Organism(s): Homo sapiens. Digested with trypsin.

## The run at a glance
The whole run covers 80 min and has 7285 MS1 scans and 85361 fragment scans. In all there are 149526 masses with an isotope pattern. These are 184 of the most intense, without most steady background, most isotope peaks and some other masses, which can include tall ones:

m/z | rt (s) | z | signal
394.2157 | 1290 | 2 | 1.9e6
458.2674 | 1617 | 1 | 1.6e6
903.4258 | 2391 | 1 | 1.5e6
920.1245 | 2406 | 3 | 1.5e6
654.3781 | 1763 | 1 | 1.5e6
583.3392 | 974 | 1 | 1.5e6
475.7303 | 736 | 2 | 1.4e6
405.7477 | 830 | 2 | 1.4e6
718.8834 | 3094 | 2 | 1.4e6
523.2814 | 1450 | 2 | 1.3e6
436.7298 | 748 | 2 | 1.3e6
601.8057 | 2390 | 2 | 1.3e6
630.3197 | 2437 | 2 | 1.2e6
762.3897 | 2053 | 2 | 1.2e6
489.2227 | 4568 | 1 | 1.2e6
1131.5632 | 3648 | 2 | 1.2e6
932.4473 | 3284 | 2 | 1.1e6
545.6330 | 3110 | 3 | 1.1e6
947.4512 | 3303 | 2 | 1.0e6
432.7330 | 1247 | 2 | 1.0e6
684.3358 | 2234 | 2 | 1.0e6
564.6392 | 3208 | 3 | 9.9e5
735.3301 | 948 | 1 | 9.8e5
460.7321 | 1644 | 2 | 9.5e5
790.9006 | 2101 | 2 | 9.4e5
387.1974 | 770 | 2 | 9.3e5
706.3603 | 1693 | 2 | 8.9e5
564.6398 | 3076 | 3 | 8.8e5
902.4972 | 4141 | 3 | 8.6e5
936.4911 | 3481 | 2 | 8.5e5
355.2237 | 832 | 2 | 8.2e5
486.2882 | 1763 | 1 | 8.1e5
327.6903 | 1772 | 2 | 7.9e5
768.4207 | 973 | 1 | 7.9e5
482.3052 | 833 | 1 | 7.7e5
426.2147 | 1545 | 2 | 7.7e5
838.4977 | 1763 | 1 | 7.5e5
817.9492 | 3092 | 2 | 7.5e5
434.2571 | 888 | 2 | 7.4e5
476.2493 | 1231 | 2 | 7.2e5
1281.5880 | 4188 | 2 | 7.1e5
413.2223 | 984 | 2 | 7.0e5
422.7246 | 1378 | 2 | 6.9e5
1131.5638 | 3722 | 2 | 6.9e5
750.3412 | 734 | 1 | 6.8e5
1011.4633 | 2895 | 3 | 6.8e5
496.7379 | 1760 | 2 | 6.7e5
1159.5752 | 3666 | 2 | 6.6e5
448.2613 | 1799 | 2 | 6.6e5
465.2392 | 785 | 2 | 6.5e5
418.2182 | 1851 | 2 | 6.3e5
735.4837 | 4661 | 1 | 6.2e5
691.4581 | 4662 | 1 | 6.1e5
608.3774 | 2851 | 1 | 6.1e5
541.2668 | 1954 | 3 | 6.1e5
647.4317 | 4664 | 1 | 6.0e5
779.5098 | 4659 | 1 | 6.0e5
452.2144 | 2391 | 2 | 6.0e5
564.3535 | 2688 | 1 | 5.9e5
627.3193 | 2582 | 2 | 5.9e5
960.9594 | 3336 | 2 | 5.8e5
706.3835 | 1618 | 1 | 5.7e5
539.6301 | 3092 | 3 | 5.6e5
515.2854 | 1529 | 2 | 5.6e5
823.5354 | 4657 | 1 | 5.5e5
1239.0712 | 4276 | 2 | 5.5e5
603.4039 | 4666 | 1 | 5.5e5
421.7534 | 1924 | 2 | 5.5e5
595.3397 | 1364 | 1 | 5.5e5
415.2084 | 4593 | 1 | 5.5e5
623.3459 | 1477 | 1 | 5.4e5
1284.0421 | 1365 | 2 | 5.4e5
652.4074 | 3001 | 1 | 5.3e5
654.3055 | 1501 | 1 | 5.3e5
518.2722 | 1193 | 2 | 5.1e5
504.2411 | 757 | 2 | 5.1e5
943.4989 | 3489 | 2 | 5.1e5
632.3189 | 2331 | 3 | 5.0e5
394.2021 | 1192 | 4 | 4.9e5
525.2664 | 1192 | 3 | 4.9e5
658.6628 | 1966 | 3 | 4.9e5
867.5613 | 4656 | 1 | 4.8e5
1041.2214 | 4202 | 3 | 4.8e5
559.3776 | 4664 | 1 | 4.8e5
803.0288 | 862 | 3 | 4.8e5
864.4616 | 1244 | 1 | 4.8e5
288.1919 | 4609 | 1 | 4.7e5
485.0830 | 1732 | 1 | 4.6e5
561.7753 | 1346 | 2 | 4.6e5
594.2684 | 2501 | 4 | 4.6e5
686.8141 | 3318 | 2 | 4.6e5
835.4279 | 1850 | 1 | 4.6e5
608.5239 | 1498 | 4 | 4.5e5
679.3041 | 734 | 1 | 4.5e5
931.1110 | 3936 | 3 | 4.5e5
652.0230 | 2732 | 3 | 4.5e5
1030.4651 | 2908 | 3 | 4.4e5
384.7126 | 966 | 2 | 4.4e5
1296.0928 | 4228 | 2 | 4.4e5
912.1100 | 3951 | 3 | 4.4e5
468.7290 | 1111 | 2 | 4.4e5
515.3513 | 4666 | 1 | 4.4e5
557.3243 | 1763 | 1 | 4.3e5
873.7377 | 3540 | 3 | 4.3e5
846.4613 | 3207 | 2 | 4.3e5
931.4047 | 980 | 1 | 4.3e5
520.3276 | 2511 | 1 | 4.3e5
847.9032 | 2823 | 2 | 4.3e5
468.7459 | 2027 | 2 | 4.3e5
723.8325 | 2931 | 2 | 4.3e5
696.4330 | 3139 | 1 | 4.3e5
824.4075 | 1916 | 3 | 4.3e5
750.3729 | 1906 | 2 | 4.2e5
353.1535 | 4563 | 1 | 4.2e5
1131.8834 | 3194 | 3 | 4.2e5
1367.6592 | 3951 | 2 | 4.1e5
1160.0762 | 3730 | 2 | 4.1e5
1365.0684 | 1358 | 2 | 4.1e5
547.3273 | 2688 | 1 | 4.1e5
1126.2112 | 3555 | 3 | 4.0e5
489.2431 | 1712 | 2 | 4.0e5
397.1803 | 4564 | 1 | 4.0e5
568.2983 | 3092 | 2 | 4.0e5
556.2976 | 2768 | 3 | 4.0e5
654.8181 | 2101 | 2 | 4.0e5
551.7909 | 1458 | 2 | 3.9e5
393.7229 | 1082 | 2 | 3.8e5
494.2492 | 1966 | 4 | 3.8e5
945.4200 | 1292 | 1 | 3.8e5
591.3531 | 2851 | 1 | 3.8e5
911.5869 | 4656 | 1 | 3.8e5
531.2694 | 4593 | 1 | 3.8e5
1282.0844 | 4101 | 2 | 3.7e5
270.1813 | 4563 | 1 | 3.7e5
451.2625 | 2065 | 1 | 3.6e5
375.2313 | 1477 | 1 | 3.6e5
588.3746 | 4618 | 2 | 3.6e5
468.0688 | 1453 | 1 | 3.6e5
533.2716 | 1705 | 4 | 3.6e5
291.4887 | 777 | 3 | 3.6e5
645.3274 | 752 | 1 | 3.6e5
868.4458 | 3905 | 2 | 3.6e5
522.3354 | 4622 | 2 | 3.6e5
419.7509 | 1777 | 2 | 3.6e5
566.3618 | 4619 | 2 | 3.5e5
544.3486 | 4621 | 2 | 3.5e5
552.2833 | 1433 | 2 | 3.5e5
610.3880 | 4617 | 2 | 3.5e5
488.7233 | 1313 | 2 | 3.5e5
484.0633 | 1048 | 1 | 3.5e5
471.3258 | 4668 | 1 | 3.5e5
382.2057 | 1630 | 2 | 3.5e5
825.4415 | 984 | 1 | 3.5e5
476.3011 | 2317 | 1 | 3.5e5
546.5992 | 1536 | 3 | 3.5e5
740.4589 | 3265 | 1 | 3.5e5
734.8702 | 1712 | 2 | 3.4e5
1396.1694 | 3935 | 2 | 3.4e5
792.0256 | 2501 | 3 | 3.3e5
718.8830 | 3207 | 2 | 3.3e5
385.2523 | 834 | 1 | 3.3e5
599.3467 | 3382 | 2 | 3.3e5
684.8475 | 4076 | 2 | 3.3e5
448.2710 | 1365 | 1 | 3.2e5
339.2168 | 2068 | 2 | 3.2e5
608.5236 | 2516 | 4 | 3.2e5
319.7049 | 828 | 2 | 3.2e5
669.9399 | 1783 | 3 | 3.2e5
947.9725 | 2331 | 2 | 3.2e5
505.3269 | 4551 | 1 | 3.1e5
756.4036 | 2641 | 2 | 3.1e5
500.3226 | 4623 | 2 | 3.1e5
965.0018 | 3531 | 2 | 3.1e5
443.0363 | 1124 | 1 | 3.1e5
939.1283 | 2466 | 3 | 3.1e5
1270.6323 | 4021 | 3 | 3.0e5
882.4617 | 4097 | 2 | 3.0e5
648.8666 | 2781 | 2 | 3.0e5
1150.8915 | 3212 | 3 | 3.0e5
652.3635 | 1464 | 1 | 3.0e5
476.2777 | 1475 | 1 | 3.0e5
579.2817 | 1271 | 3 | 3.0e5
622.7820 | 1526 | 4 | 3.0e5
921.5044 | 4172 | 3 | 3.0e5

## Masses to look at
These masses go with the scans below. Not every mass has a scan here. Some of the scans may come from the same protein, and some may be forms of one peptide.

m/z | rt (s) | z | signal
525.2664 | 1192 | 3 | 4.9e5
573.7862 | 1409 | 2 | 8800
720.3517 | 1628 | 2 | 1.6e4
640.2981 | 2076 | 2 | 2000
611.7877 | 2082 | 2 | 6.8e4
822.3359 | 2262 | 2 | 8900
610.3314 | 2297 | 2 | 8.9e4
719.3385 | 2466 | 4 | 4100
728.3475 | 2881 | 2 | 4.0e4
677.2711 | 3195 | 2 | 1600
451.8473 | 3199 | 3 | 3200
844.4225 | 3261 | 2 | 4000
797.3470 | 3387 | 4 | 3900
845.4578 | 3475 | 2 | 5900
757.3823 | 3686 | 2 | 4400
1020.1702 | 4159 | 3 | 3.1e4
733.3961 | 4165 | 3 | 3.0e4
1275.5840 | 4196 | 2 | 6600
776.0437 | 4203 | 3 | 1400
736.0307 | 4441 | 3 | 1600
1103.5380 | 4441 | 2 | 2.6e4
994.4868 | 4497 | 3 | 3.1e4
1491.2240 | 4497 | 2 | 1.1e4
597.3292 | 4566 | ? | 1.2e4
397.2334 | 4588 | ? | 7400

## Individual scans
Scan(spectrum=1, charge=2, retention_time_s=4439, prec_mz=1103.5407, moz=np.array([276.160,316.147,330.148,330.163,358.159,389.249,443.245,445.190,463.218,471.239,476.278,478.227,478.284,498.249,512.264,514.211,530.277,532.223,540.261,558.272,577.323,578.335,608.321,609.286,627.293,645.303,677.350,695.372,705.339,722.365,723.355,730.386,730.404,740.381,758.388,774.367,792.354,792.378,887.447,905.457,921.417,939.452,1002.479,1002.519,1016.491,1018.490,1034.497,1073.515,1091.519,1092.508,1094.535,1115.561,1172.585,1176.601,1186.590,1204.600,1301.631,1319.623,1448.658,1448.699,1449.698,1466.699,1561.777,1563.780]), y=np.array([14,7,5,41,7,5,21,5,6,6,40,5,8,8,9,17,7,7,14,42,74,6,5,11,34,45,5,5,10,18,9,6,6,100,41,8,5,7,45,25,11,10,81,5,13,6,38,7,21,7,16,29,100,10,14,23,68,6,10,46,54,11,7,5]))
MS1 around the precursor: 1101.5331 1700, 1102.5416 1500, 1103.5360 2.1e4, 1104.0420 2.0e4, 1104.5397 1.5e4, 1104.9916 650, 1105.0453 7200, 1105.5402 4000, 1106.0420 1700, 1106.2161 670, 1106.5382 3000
Assignment: SLEIDSLFEGIDFYTSITR
Assignment confidence: almost certain, 99%
From: Heat shock 70 kDa protein 1A (HSPA1A, P0DMV8)
What each peak is:
276.16  y2
316.15  internal IDS
330.16  b3
358.16  internal EID
389.25  y3
443.25  b4
445.19  internal EIDS
463.22  internal DSLF
471.24  internal LEID
476.28  y4
530.28  a5
540.26  b5-H2O
558.27  b5
577.32  y5
627.29  b6-H2O
645.30  b6
723.36  y6-NH3
740.38  y6
758.39  b7
887.45  y7
905.46  b8
1002.48  y8
1016.49  b9-H2O
1034.50  b9
1073.52  b10-H2O
1091.52  b10
1094.54  precursor-H2O²⁺
1115.56  y9
1172.59  y10
1176.60  a11
1186.59  b11-H2O
1204.60  b11
1301.63  y11
1319.62  b12
1448.70  y12
1449.70  y12 13C
1466.70  b13
1561.78  y13

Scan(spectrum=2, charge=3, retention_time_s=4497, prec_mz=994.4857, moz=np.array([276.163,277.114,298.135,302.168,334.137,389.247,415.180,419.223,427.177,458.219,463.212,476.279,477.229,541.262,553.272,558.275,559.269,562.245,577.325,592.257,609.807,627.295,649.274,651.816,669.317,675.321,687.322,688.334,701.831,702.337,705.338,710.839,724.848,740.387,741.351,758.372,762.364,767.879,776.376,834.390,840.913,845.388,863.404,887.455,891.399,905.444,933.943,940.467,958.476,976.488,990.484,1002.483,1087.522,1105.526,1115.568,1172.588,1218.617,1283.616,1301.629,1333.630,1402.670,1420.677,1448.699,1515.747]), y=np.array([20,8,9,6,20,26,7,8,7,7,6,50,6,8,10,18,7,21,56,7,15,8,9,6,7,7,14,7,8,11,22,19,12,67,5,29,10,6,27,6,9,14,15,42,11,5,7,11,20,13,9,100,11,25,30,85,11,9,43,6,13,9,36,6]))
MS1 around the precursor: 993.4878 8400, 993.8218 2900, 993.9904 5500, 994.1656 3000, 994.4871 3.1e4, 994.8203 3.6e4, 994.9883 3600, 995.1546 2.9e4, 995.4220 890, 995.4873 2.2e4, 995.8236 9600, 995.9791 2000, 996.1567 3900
Relative to scan 1, this peptide measures about 775.37 Da heavier. Recurring here: that scan's y5, y6, y7, y8, y9, y10, y11 and y12. Shifted by that mass: scan 1's b3 to 1105.53 (b11 here), b4 to 1218.62 (b12 here), b5 to 1333.63 (b13 here), b6 to 1420.68 (b14 here).
Assignment: TLSSSTQASLEIDSLFEGIDFYTSITR
Assignment confidence: almost certain, 99%
From: Heat shock 70 kDa protein 1A (HSPA1A, P0DMV8)
What each peak is:
276.16  y2
277.11  internal FE
302.17  b3
334.14  internal FEG
389.25  y3
415.18  internal EGID
458.22  b5-H2O
463.21  internal DSLF
476.28  y4
477.23  internal SLFE
559.27  b6-H2O
577.33  y5
687.32  b7-H2O
705.34  b7
724.85  y12²⁺
740.39  y6
758.37  b8-H2O
776.38  b8
845.39  b9-H2O
863.40  b9
887.46  y7
958.48  b10-H2O
976.49  b10
1002.48  y8
1087.52  b11-H2O
1105.53  b11
1115.57  y9
1172.59  y10
1218.62  b12
1283.62  y11-H2O
1301.63  y11
1333.63  b13
1402.67  b14-H2O
1420.68  b14
1448.70  y12
1515.75  b15-H2O

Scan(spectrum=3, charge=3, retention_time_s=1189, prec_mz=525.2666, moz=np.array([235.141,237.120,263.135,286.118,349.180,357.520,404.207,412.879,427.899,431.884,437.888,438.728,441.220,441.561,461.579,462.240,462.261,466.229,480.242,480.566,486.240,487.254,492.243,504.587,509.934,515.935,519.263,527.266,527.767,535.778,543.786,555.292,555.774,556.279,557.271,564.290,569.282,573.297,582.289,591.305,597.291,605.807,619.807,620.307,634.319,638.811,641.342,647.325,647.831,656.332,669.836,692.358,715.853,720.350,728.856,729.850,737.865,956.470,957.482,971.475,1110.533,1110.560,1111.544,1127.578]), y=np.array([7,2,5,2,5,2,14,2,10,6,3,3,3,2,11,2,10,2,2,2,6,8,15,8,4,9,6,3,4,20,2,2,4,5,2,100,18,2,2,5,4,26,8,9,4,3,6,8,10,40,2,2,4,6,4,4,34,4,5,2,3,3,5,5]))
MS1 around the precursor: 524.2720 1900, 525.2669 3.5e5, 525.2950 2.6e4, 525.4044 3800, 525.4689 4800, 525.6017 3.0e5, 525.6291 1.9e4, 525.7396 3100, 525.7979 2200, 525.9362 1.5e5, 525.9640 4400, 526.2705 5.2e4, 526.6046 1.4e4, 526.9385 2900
Assignment: unidentified

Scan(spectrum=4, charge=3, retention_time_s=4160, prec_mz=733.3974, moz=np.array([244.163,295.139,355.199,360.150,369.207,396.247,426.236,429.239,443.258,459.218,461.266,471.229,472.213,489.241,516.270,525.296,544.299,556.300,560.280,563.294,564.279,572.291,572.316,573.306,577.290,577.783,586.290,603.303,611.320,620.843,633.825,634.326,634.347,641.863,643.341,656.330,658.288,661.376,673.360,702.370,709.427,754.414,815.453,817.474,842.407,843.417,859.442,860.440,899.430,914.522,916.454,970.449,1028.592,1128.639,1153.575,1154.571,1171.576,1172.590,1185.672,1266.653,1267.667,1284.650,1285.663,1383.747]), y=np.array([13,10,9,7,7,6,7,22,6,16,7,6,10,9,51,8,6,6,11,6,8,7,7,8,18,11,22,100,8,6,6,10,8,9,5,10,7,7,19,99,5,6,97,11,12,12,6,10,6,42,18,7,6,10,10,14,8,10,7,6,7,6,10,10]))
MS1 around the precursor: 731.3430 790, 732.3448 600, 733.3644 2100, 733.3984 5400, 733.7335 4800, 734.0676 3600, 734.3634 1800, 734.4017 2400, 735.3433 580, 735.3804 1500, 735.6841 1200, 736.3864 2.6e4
Assignment: LDKAQIHDLVLVGGSTRIPK plus a calcium ion in place of two protons (+37.947 Da), site not determined
Assignment confidence: about even, 40%
Not ruled out: other (about even, 60%)
From: Heat shock 70 kDa protein 1A (HSPA1A, P0DMV8), if the peptide is right
What each peak is:
244.16  y2
556.30  b5
577.29  b10-H2O²⁺
577.78  b10-NH3²⁺
586.29  b10²⁺
633.83  b11-H2O²⁺
634.33  b11-NH3²⁺
815.45  y8
843.42  b16²⁺
914.52  y9
1153.58  b10-H2O
1154.57  b10-NH3
1171.58  b10
1266.65  b11-H2O
1267.67  b11-H2O 13C
1284.65  b11
1383.75  b12

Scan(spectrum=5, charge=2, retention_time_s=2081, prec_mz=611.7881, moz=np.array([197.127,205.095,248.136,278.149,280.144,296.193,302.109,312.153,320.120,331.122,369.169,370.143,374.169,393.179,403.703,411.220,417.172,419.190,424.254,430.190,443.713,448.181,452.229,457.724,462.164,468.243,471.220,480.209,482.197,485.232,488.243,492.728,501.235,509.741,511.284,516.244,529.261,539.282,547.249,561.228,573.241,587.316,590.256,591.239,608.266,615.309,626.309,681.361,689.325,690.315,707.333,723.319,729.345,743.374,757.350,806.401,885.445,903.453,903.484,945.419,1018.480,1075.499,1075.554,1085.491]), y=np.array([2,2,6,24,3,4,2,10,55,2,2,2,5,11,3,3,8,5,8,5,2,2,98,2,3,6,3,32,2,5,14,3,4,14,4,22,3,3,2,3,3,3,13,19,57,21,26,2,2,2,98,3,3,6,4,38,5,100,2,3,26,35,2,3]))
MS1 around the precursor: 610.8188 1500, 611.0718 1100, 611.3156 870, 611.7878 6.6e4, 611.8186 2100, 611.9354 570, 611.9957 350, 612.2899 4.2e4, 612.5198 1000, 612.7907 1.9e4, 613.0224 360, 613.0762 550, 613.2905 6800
Assignment: FGDPVVQSDMK
Assignment confidence: almost certain, 99%
From: Heat shock 70 kDa protein 1A (HSPA1A, P0DMV8)
What each peak is:
197.13  internal PV
205.10  b2
278.15  y2
296.19  internal PVV
302.11  b3-H2O
312.15  internal DPV
320.12  b3
331.12  internal QSD
393.18  y3
403.70  y7²⁺
411.22  internal DPVV
417.17  b4
424.25  internal PVVQ
430.19  internal VQSD
443.71  y8-NH3²⁺
452.23  y8²⁺
462.16  internal QSDM
480.21  y4
488.24  a5
501.24  y9-NH3²⁺
509.74  y9²⁺
511.28  internal PVVQS
516.24  b5
587.32  a6
590.26  y5-H2O
591.24  y5-NH3
608.27  y5
615.31  b6
626.31  internal PVVQSD
689.33  y6-H2O
690.32  y6-NH3
707.33  y6
743.37  b7
806.40  y7
885.45  y8-H2O
903.45  y8
945.42  b9
1018.48  y9
1075.50  y10

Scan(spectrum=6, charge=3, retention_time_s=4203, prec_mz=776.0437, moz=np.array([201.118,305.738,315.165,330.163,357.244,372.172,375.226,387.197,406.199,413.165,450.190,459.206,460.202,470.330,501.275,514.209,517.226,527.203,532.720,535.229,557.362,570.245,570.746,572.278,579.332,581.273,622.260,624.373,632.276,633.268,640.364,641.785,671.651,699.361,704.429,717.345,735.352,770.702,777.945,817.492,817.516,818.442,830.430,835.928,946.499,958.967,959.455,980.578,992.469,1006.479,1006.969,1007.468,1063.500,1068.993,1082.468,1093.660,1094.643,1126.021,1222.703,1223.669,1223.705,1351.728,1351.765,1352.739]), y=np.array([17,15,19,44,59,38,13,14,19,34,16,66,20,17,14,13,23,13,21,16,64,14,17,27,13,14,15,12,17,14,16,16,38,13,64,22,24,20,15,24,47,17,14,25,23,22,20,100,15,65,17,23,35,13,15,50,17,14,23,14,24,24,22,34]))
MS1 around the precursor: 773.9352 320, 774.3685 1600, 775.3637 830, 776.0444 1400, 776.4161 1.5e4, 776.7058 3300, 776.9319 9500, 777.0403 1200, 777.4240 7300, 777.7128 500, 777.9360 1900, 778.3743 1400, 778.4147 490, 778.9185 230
Assignment: unknown

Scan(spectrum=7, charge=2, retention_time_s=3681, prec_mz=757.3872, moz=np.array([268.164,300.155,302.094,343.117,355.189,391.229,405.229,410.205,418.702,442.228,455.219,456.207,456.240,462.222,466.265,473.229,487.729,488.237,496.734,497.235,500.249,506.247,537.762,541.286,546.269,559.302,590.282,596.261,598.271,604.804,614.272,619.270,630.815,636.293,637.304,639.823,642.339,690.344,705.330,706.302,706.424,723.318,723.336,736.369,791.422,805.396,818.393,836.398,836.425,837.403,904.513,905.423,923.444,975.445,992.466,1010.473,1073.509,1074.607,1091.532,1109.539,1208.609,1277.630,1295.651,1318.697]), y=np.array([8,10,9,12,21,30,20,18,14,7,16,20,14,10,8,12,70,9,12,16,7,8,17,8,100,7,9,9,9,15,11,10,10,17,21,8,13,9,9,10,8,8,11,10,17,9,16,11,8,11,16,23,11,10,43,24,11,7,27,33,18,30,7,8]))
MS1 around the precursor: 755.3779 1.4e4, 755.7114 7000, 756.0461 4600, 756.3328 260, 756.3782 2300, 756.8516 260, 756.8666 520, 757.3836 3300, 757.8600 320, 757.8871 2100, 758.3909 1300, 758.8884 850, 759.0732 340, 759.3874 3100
Assignment: QSSGLYSLSSVVSVT
Assignment confidence: almost certain, 99%
What each peak is:
343.12  b4-NH3
405.23  y4
455.22  b5-H2O
456.21  b5-NH3
473.23  b5
619.27  b6-NH3
636.29  b6
705.33  b7-H2O
706.30  b7-NH3
723.34  b7
818.39  b8-H2O
836.43  b8
905.42  b9-H2O
923.44  b9
992.47  b10-H2O
1010.47  b10
1091.53  b11-H2O
1109.54  b11
1208.61  b12
1277.63  b13-H2O
1295.65  b13

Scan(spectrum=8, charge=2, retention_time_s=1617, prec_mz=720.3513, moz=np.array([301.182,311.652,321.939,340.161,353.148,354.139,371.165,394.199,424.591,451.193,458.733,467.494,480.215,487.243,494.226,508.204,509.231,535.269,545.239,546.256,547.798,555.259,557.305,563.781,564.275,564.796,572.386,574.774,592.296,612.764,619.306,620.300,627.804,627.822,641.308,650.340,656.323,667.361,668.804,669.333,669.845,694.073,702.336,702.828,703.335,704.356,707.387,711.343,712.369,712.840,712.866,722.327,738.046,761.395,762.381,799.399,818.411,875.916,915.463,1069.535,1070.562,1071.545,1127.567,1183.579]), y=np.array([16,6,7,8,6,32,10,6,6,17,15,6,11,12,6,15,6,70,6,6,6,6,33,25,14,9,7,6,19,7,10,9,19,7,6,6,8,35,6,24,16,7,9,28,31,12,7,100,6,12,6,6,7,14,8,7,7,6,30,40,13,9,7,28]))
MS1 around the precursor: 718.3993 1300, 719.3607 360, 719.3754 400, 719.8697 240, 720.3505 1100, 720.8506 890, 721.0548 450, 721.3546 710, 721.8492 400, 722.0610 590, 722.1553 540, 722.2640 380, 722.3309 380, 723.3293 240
Assignment: QGAGGPGPGGFGAQGPK
Assignment confidence: almost certain, 99%
From: Heat shock 70 kDa protein 1A (HSPA1A, P0DMV8)
What each peak is:
301.18  y3
354.14  b5-NH3
371.17  b5
451.19  b6-NH3
535.27  y12²⁺
557.31  y6
563.78  y13²⁺
592.30  y14²⁺
619.31  y15-NH3²⁺
627.80  y15²⁺
656.32  y16²⁺
711.34  precursor-H2O²⁺
761.40  y8
818.41  y9
915.46  y10
1069.54  y12
1183.58  y14

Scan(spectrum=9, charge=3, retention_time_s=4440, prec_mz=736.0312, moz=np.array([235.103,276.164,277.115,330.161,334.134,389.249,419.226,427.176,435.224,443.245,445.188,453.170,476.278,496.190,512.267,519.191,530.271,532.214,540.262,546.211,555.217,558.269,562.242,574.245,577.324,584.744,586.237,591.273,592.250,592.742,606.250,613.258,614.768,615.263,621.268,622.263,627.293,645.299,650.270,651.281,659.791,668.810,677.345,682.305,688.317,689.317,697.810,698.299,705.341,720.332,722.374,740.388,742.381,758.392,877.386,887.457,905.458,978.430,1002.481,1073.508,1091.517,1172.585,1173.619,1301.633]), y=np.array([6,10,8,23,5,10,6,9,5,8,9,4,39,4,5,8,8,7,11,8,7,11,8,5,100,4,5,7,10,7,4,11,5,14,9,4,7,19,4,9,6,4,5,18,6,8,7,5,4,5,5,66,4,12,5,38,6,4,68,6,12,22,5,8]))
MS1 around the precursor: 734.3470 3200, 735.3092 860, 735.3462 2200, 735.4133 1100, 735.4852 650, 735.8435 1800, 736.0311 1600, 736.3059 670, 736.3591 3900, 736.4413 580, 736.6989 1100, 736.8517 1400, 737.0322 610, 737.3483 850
Same neutral mass as scan 1, in a different charge state and at about the same time. Recurring here: that scan's y3, y4, y5, y6, y7, y8, y10 and y11.
Assignment: SLEIDSLFEGIDFYTSITR
Assignment confidence: almost certain, 99%
From: Heat shock 70 kDa protein 1A (HSPA1A, P0DMV8)
What each peak is:
276.16  y2
277.12  internal FE
330.16  b3
389.25  y3
435.22  y7-H2O²⁺
443.25  b4
445.19  internal EIDS
476.28  y4
540.26  b5-H2O
558.27  b5
577.32  y5
627.29  b6-H2O
645.30  b6
722.37  y6-H2O
740.39  y6
758.39  b7
887.46  y7
905.46  b8
1002.48  y8
1073.51  b10-H2O
1091.52  b10
1172.59  y10
1301.63  y11

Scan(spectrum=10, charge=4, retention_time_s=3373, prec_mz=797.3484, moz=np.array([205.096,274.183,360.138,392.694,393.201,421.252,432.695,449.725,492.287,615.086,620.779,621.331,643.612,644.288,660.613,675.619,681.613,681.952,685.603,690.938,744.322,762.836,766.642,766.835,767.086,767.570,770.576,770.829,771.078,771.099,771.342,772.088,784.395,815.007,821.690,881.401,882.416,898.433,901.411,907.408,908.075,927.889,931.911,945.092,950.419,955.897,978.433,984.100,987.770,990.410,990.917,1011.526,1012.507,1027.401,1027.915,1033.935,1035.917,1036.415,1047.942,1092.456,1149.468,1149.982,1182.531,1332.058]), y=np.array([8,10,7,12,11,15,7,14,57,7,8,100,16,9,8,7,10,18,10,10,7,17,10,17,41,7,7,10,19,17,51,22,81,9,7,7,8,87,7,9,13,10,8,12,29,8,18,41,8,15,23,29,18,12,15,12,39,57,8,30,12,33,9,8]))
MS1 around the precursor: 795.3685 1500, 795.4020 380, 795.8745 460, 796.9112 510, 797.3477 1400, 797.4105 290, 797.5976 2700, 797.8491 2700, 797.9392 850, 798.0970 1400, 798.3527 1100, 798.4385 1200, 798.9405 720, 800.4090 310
Assignment: not identified

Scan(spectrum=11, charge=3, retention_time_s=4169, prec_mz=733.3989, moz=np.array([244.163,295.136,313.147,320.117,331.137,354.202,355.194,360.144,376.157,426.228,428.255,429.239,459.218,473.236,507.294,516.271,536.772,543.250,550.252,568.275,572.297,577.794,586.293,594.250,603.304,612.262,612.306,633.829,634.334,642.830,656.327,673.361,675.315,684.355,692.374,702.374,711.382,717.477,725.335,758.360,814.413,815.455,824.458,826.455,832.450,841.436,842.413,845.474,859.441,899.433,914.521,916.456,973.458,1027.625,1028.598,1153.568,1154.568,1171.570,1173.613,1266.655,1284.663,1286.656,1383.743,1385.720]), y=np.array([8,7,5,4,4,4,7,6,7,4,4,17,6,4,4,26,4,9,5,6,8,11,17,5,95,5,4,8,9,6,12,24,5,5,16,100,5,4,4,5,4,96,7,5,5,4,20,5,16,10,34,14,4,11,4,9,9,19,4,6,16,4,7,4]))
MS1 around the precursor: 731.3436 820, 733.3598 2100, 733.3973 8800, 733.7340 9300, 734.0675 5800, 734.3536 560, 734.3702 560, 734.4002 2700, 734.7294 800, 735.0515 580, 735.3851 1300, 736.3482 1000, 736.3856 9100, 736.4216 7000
Assignment: LDKAQIHDLVLVGGSTRIPK with a potassium ion in place of a proton (+37.956 Da) (unlocalised)
Assignment confidence: less likely, 25%
Not ruled out: other (more likely than not, 75%)
From: Heat shock 70 kDa protein 1A (HSPA1A, P0DMV8), if the peptide is right
What each peak is:
244.16  y2
428.26  b4
536.77  b9²⁺
577.79  b10-NH3²⁺
586.29  b10²⁺
633.83  b11-H2O²⁺
634.33  b11-NH3²⁺
642.83  b11²⁺
692.37  b12²⁺
1027.63  y10
1153.57  b10-H2O
1154.57  b10-NH3
1171.57  b10
1266.66  b11-H2O
1284.66  b11
1383.74  b12

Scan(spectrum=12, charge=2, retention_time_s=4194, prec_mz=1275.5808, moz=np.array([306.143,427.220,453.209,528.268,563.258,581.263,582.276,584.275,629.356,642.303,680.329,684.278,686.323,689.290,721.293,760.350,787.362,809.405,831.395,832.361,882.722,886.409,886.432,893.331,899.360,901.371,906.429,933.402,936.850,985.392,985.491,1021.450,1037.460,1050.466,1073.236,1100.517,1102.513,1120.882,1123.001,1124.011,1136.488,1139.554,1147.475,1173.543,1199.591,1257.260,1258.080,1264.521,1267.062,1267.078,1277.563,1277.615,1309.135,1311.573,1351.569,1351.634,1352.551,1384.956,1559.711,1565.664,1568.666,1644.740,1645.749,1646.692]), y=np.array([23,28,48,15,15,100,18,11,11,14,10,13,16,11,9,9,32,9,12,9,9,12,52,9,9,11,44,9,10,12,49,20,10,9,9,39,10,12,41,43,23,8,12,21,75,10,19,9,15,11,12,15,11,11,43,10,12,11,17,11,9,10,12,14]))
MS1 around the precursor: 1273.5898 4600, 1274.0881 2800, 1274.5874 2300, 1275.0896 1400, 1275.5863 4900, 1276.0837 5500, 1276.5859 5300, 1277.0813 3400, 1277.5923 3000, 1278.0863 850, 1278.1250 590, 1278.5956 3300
Assignment: TPEVTC[Carbamidomethyl]VVVDVSQDDPEVQFTW
Assignment confidence: almost certain, 99%
What each peak is:
306.14  y2
427.22  b4
453.21  y3
528.27  b5
563.26  y4-H2O
581.26  y4
680.33  y5
787.36  b7
886.43  b8
906.43  y7
985.49  b9
1021.45  y8
1100.52  b10
1136.49  y9
1199.59  b11
1264.52  y10
1267.08  precursor-NH3²⁺
1351.57  y11
1565.66  y13
1644.74  b15
1645.75  b15 13C
1646.69  y14-H2O

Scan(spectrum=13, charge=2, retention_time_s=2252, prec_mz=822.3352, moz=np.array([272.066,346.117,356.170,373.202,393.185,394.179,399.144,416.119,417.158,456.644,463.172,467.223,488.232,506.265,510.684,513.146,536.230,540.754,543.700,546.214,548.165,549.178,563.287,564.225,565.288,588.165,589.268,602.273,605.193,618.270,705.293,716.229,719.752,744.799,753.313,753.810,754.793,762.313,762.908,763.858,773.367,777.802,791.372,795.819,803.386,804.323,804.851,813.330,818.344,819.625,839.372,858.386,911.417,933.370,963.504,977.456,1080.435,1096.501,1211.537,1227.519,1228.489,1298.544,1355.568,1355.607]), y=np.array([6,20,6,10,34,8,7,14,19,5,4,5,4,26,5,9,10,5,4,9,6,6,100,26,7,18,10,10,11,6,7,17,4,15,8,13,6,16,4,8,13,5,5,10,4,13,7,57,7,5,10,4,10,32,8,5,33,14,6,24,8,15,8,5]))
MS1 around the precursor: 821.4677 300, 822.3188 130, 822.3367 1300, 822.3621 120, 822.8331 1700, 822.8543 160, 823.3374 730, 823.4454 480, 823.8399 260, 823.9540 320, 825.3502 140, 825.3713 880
Assignment: TDEAFFDSENDPEK
Assignment confidence: almost certain, 99%
From: HEAT repeat-containing protein 1 (HEATR1, Q9H583)
What each peak is:
346.12  b3
373.20  y3
399.14  b4-H2O
417.16  b4
488.23  y4
536.23  a5
546.21  b5-H2O
564.23  b5
602.27  y5
705.29  y12-H2O²⁺
813.33  precursor-H2O²⁺
818.34  y7
933.37  y8
1080.44  y9
1227.52  y10
1298.54  y11

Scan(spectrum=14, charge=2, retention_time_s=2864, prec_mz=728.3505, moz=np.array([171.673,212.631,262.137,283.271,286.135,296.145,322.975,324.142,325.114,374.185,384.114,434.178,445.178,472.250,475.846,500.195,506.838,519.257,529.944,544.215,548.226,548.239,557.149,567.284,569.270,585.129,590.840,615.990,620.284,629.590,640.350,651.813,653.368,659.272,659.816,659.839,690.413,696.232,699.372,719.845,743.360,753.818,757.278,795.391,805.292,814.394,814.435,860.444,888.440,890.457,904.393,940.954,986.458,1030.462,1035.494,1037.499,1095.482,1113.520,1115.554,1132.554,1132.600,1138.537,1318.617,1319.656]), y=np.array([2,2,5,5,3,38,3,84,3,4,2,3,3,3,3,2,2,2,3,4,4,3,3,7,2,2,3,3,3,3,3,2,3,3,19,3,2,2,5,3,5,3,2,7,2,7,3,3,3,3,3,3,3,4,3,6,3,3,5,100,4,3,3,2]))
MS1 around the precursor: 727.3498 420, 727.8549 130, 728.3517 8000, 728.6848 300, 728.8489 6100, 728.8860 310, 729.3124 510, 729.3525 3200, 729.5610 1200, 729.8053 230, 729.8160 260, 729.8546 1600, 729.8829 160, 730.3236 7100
Assignment: HWPFQVINDGDK
Assignment confidence: almost certain, 99%
From: Heat shock 70 kDa protein 1A (HSPA1A, P0DMV8)
What each peak is:
262.14  y2
296.15  a2
324.14  b2
434.18  y4
472.25  internal PFQV
548.23  y5
569.27  b9²⁺
659.82  y11²⁺
699.37  internal PFQVIN
719.85  precursor-NH3²⁺
743.36  y7-NH3
795.39  b6
888.44  y8
890.46  b7-H2O
1035.49  y9
1132.55  y10
1318.62  y11

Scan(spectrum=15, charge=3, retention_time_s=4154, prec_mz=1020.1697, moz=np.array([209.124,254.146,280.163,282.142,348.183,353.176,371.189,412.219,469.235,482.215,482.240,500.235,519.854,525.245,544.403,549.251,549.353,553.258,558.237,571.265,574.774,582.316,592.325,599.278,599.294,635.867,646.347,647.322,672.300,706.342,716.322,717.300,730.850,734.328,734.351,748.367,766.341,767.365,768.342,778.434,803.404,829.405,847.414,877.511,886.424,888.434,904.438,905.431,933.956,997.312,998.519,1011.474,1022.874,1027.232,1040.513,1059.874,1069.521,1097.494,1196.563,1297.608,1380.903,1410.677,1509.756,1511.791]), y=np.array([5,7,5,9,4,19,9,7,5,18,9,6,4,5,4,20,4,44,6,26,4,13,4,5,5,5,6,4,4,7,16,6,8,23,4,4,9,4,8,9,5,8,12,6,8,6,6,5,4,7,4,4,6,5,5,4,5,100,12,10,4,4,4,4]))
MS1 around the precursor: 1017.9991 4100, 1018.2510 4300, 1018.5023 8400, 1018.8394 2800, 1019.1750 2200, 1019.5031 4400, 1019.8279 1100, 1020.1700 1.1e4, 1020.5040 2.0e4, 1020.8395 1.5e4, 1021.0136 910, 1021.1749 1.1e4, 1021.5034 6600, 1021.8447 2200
Assignment: [Carbamidomethyl]-EIAEAYLGYPVTNAVITVPAYFNDSQR
Assignment confidence: less likely, 35%
Not ruled out: other (more likely than not, 65%)
From: Heat shock 70 kDa protein 1A (HSPA1A, P0DMV8), if the peptide is right
What each peak is:
282.14  b2-H2O
353.18  b3-H2O
371.19  b3
412.22  internal PVTN
482.22  b4-H2O
500.24  b4
549.25  y9²⁺
553.26  b5-H2O
571.27  b5
582.32  internal PVTNAV
716.32  b6-H2O
734.33  b6
766.34  y6
829.41  b7-H2O
847.41  b7
886.42  b8-H2O
904.44  b8
1069.52  y19-NH3²⁺
1097.49  y9
1196.56  y10
1297.61  y11
1410.68  y12
1509.76  y13

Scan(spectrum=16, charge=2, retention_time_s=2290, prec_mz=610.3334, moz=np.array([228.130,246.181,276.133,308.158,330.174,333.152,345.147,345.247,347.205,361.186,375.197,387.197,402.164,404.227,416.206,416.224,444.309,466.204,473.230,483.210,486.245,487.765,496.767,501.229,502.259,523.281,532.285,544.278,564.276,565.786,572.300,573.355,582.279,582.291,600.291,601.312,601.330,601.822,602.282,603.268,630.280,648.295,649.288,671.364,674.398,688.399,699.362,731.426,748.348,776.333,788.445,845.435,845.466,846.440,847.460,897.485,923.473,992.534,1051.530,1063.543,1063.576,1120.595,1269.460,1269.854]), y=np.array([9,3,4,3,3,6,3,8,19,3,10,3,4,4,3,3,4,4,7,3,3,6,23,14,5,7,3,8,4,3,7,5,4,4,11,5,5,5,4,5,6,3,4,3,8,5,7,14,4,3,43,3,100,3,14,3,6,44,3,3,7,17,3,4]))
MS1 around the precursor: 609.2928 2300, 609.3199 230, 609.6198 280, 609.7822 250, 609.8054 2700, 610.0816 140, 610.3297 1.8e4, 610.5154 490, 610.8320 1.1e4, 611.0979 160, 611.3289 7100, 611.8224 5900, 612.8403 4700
Assignment: RAFGGGTEVVVK
Assignment confidence: highly likely, 90%
What each peak is:
246.18  y2
276.13  internal AFG
333.15  internal AFGG
345.25  y3
444.31  y4
487.77  b10²⁺
496.77  y10²⁺
523.28  y11-H2O²⁺
532.29  y11²⁺
573.36  y5
601.33  precursor-H2O²⁺
601.82  precursor-NH3²⁺
674.40  y6
731.43  y7
788.45  y8
845.47  y9
992.53  y10
1063.58  y11

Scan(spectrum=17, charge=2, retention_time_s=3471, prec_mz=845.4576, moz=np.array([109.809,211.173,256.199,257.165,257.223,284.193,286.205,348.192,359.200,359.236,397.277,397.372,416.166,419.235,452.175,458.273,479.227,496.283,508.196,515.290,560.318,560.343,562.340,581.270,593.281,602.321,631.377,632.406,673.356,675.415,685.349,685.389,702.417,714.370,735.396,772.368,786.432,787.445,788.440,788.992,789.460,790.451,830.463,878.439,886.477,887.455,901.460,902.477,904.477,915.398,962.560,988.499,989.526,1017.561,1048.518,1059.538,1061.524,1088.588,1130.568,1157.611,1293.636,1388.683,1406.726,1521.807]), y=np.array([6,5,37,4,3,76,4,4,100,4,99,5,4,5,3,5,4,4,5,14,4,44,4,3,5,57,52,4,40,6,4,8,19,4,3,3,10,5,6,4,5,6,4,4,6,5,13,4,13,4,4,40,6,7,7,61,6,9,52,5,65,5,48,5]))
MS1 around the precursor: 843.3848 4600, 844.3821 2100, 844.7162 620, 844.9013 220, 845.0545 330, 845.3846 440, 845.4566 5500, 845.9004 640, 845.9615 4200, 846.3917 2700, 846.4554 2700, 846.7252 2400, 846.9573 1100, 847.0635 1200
Assignment: [Carbamidomethyl]-LLIYAASDLASGVPSR
Assignment confidence: more likely than not, 70%
Not ruled out: other (less likely, 30%)
What each peak is:
256.20  a2
284.19  b2
348.19  internal IYA
359.20  y3
397.28  b3
458.27  y4
515.29  y5
560.34  b4
602.32  y6
631.38  b5
673.36  y7
702.42  b6
786.43  y8
789.46  b7
886.48  b8-H2O
901.46  y9
904.48  b8
988.50  y10
1017.56  b9
1059.54  y11
1088.59  b10
1130.57  y12
1157.61  b11-H2O
1293.64  y13
1388.68  y14-H2O
1406.73  y14

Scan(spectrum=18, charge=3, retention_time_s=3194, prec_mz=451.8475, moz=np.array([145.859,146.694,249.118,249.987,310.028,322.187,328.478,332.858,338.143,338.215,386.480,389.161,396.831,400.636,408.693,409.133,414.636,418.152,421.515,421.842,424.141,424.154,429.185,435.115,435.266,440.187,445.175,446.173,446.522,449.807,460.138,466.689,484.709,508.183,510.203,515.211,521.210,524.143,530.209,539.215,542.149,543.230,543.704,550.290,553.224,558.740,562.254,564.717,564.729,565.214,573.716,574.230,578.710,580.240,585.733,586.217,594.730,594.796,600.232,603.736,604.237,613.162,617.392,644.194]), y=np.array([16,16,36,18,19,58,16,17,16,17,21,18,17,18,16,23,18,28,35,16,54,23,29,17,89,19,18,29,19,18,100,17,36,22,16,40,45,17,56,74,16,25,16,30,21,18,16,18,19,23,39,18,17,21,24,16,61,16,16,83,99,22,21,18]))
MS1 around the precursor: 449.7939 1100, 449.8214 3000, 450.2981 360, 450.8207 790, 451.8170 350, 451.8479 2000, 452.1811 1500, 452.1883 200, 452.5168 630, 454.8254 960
Assignment: FEELC[Carbamidomethyl]SDLFR with a calcium ion in place of two protons (+37.947 Da) (unlocalised)
Assignment confidence: highly likely, 90%
From: Heat shock 70 kDa protein 1A (HSPA1A, P0DMV8) (or a close relative)
What each peak is:
249.12  a2
322.19  y2
338.14  y5²⁺
418.15  y6²⁺
435.27  y3
446.17  precursor-NH3³⁺
530.21  y8-H2O²⁺
539.22  y8²⁺
594.73  y9-H2O²⁺
603.74  y9²⁺
604.24  y9²⁺ 13C

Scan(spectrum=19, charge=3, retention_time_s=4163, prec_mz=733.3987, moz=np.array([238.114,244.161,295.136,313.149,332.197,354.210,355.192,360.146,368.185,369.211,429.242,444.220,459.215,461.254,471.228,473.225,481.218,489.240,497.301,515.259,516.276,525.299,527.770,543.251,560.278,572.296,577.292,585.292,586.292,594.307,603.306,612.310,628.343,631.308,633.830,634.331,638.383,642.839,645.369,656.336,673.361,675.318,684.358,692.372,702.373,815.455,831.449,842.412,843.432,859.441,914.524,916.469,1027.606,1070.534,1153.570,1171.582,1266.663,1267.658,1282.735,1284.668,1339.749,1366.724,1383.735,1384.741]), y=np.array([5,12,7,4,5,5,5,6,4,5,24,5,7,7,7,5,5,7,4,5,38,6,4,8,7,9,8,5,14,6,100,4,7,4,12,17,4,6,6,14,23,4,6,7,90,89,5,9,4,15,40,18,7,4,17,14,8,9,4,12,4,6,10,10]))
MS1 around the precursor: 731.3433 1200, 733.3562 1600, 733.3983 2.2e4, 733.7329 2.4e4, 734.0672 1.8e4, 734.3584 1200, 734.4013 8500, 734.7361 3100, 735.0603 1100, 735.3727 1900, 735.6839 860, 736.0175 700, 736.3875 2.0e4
Assignment: unknown

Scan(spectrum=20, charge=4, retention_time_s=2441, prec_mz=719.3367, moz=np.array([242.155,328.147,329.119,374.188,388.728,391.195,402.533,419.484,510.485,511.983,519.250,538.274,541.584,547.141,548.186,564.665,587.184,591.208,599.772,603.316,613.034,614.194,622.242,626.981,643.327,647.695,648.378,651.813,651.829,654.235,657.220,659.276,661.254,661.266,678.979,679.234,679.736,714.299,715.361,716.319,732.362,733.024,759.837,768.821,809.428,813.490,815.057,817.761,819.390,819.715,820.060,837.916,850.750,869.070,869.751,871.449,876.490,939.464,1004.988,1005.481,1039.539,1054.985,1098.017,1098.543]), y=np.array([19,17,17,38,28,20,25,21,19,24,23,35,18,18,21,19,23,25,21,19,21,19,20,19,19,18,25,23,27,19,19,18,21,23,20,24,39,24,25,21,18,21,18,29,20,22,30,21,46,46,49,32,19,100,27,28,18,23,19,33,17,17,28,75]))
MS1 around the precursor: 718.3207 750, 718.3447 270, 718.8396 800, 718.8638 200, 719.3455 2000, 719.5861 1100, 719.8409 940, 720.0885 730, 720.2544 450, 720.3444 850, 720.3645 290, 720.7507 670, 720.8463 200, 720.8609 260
Assignment: GDVFTC[Carbamidomethyl]SVMHEALHNHYTQK[Carbamidomethyl]SISR
Assignment confidence: less likely, 30%
Not ruled out: other (more likely than not, 70%)
What each peak is:
732.36  y18³⁺
819.39  y20³⁺
876.49  y7
939.46  y15²⁺
1004.99  y16²⁺
1005.48  y16²⁺ 13C
1039.54  y8

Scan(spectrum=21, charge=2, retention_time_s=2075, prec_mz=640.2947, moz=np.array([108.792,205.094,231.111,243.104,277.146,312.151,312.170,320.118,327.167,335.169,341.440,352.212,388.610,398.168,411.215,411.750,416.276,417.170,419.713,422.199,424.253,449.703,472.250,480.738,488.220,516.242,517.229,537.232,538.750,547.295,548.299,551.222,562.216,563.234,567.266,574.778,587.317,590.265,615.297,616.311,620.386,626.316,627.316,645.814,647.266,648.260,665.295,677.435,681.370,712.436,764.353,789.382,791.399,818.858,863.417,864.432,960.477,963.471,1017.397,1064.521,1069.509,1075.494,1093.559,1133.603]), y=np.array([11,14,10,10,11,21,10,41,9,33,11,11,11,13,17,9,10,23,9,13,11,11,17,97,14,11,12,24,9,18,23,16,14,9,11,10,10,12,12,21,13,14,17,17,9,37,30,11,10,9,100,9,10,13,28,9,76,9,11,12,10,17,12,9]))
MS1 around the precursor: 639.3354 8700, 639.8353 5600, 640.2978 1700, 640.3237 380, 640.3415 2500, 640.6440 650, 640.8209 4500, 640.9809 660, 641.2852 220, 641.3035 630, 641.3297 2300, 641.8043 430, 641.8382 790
Compared with scan 5, this peptide measures about 57.01 Da heavier. Recurring here: that scan's b2, b3, b4, b5 and b6. Moved by the same mass: that scan's y2 to 335.17, y4 to 537.23, y5 to 665.30, y6 to 764.35, y7 to 863.42.
Assignment: FGDPVVQSDM[Carbamidomethyl]K
Assignment confidence: more likely than not, 70%
Not ruled out: other (less likely, 30%)
From: Heat shock 70 kDa protein 1A (HSPA1A, P0DMV8), if the peptide is right
What each peak is:
205.09  b2
312.15  internal DPV
320.12  b3
335.17  y2
411.22  internal DPVV
417.17  b4
424.25  internal PVVQ
480.74  y8²⁺
516.24  b5
537.23  y4
615.30  b6
647.27  y5-H2O
648.26  y5-NH3
665.30  y5
764.35  y6
863.42  y7
960.48  y8
1075.49  y9

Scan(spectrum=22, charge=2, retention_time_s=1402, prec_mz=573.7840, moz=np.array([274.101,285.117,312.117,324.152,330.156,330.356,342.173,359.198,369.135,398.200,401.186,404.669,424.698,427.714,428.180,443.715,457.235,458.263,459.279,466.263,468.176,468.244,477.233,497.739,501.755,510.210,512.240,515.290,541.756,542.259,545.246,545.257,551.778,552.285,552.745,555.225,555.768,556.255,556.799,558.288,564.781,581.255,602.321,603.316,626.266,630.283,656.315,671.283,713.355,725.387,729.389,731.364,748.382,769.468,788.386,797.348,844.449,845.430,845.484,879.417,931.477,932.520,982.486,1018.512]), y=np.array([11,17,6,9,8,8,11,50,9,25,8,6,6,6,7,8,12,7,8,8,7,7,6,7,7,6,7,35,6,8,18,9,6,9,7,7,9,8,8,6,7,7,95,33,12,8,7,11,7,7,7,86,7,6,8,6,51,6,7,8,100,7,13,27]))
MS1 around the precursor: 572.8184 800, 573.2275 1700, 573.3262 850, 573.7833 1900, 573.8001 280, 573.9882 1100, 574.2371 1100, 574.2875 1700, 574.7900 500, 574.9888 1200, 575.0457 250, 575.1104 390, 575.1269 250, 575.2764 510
Assignment: [Carbamidomethyl]-ASSLESGVPSR
Assignment confidence: highly likely, 85%
Not ruled out: other (less likely, 15%)
From: Immunoglobulin kappa light chain (P0DOX7) (or a close relative)
What each peak is:
274.10  internal ESG
285.12  b3-H2O
342.17  y3-NH3
359.20  y3
398.20  b4-H2O
457.24  y9-H2O²⁺
458.26  y4
515.29  y5
545.26  b5
564.78  precursor-H2O²⁺
602.32  y6
713.36  y7-H2O
731.36  y7
788.39  b8
844.45  y8
931.48  y9
1018.51  y10

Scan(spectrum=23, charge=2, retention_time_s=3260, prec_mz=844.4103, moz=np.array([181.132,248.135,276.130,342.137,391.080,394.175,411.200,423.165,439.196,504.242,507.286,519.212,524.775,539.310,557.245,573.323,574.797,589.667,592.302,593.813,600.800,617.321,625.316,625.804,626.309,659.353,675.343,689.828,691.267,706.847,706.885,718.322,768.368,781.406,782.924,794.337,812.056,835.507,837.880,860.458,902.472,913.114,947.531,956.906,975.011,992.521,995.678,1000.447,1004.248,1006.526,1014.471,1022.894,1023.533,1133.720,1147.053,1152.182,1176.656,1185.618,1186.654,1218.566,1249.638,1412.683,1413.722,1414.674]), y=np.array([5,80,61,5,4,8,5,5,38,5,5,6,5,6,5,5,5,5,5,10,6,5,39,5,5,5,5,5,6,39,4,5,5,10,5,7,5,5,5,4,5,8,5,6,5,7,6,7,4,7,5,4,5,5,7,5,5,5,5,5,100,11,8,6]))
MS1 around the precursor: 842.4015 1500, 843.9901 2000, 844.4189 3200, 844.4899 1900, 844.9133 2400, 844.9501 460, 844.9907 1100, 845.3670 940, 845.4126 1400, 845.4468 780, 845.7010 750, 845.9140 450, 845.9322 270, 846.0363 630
Assignment: [Carbamidomethyl]-AFYPEEISSM[Oxidation]VLTK
Assignment confidence: about even, 40%
Not ruled out: other (about even, 60%)
From: Heat shock 70 kDa protein 1A (HSPA1A, P0DMV8) (or a close relative), if the peptide is right
What each peak is:
248.14  a2
276.13  b2
411.20  a3
439.20  b3
625.32  y11²⁺
706.85  y12²⁺
781.41  y7
794.34  b6
1023.53  y9
1249.64  y11
1412.68  y12

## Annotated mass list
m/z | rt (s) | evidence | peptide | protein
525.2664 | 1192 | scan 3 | unassigned | -
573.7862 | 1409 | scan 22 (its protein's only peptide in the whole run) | [Carbamidomethyl]-ASSLESGVPSR | Immunoglobulin kappa light chain (P0DOX7) (or a close relative) (rests on one peptide)
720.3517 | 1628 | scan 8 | QGAGGPGPGGFGAQGPK | HSPA1A
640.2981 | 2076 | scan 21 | FGDPVVQSDM[Carbamidomethyl]K (uncertain) | HSPA1A, if the peptide is right
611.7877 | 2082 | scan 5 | FGDPVVQSDMK | HSPA1A
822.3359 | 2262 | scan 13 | TDEAFFDSENDPEK | HEATR1
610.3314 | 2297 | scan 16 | RAFGGGTEVVVK | -
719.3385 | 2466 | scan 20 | GDVFTC[Carbamidomethyl]SVMHEALHNHYTQK[Carbamidomethyl]SISR (only a guess) | -
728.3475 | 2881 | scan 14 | HWPFQVINDGDK | HSPA1A
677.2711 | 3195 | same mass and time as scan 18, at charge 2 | FEELC[Carbamidomethyl]SDLFR with a calcium ion in place of two protons (+37.947 Da); the site is not settled | HSPA1A (or a close relative)
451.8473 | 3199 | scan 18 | FEELC[Carbamidomethyl]SDLFR, carrying a calcium ion in place of two protons (+37.947 Da) at an undetermined site | HSPA1A (or a close relative)
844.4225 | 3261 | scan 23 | [Carbamidomethyl]-AFYPEEISSM[Oxidation]VLTK (only a guess) | HSPA1A (or a close relative), if the peptide is right
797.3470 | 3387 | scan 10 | unassigned | -
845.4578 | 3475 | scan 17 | [Carbamidomethyl]-LLIYAASDLASGVPSR (uncertain) | -
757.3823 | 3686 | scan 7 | QSSGLYSLSSVVSVT | -
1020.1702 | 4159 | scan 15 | [Carbamidomethyl]-EIAEAYLGYPVTNAVITVPAYFNDSQR (only a guess) | HSPA1A, if the peptide is right
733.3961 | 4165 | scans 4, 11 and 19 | LDKAQIHDLVLVGGSTRIPK with a calcium ion in place of two protons (+37.947 Da) (unlocalised) (only a guess) | HSPA1A, if the peptide is right
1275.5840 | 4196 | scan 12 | TPEVTC[Carbamidomethyl]VVVDVSQDDPEVQFTW | -
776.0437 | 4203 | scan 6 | unassigned | -
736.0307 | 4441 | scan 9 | SLEIDSLFEGIDFYTSITR | HSPA1A
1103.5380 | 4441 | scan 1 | SLEIDSLFEGIDFYTSITR | HSPA1A
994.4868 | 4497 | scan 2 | TLSSSTQASLEIDSLFEGIDFYTSITR | HSPA1A
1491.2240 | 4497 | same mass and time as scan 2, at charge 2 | TLSSSTQASLEIDSLFEGIDFYTSITR | HSPA1A
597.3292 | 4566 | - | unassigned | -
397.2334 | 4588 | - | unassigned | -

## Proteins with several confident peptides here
- Scans 1, 2, 5, 8, 9, 14 and 18: 6 peptides of Heat shock 70 kDa protein 1A (HSPA1A, P0DMV8). These scans cover residues 78-100, 273-299, 302-311 and 612-628 of its 641 residues. 1 of the peptides could also come from a close relative. Scans 4, 11, 15, 21 and 23 may belong here too.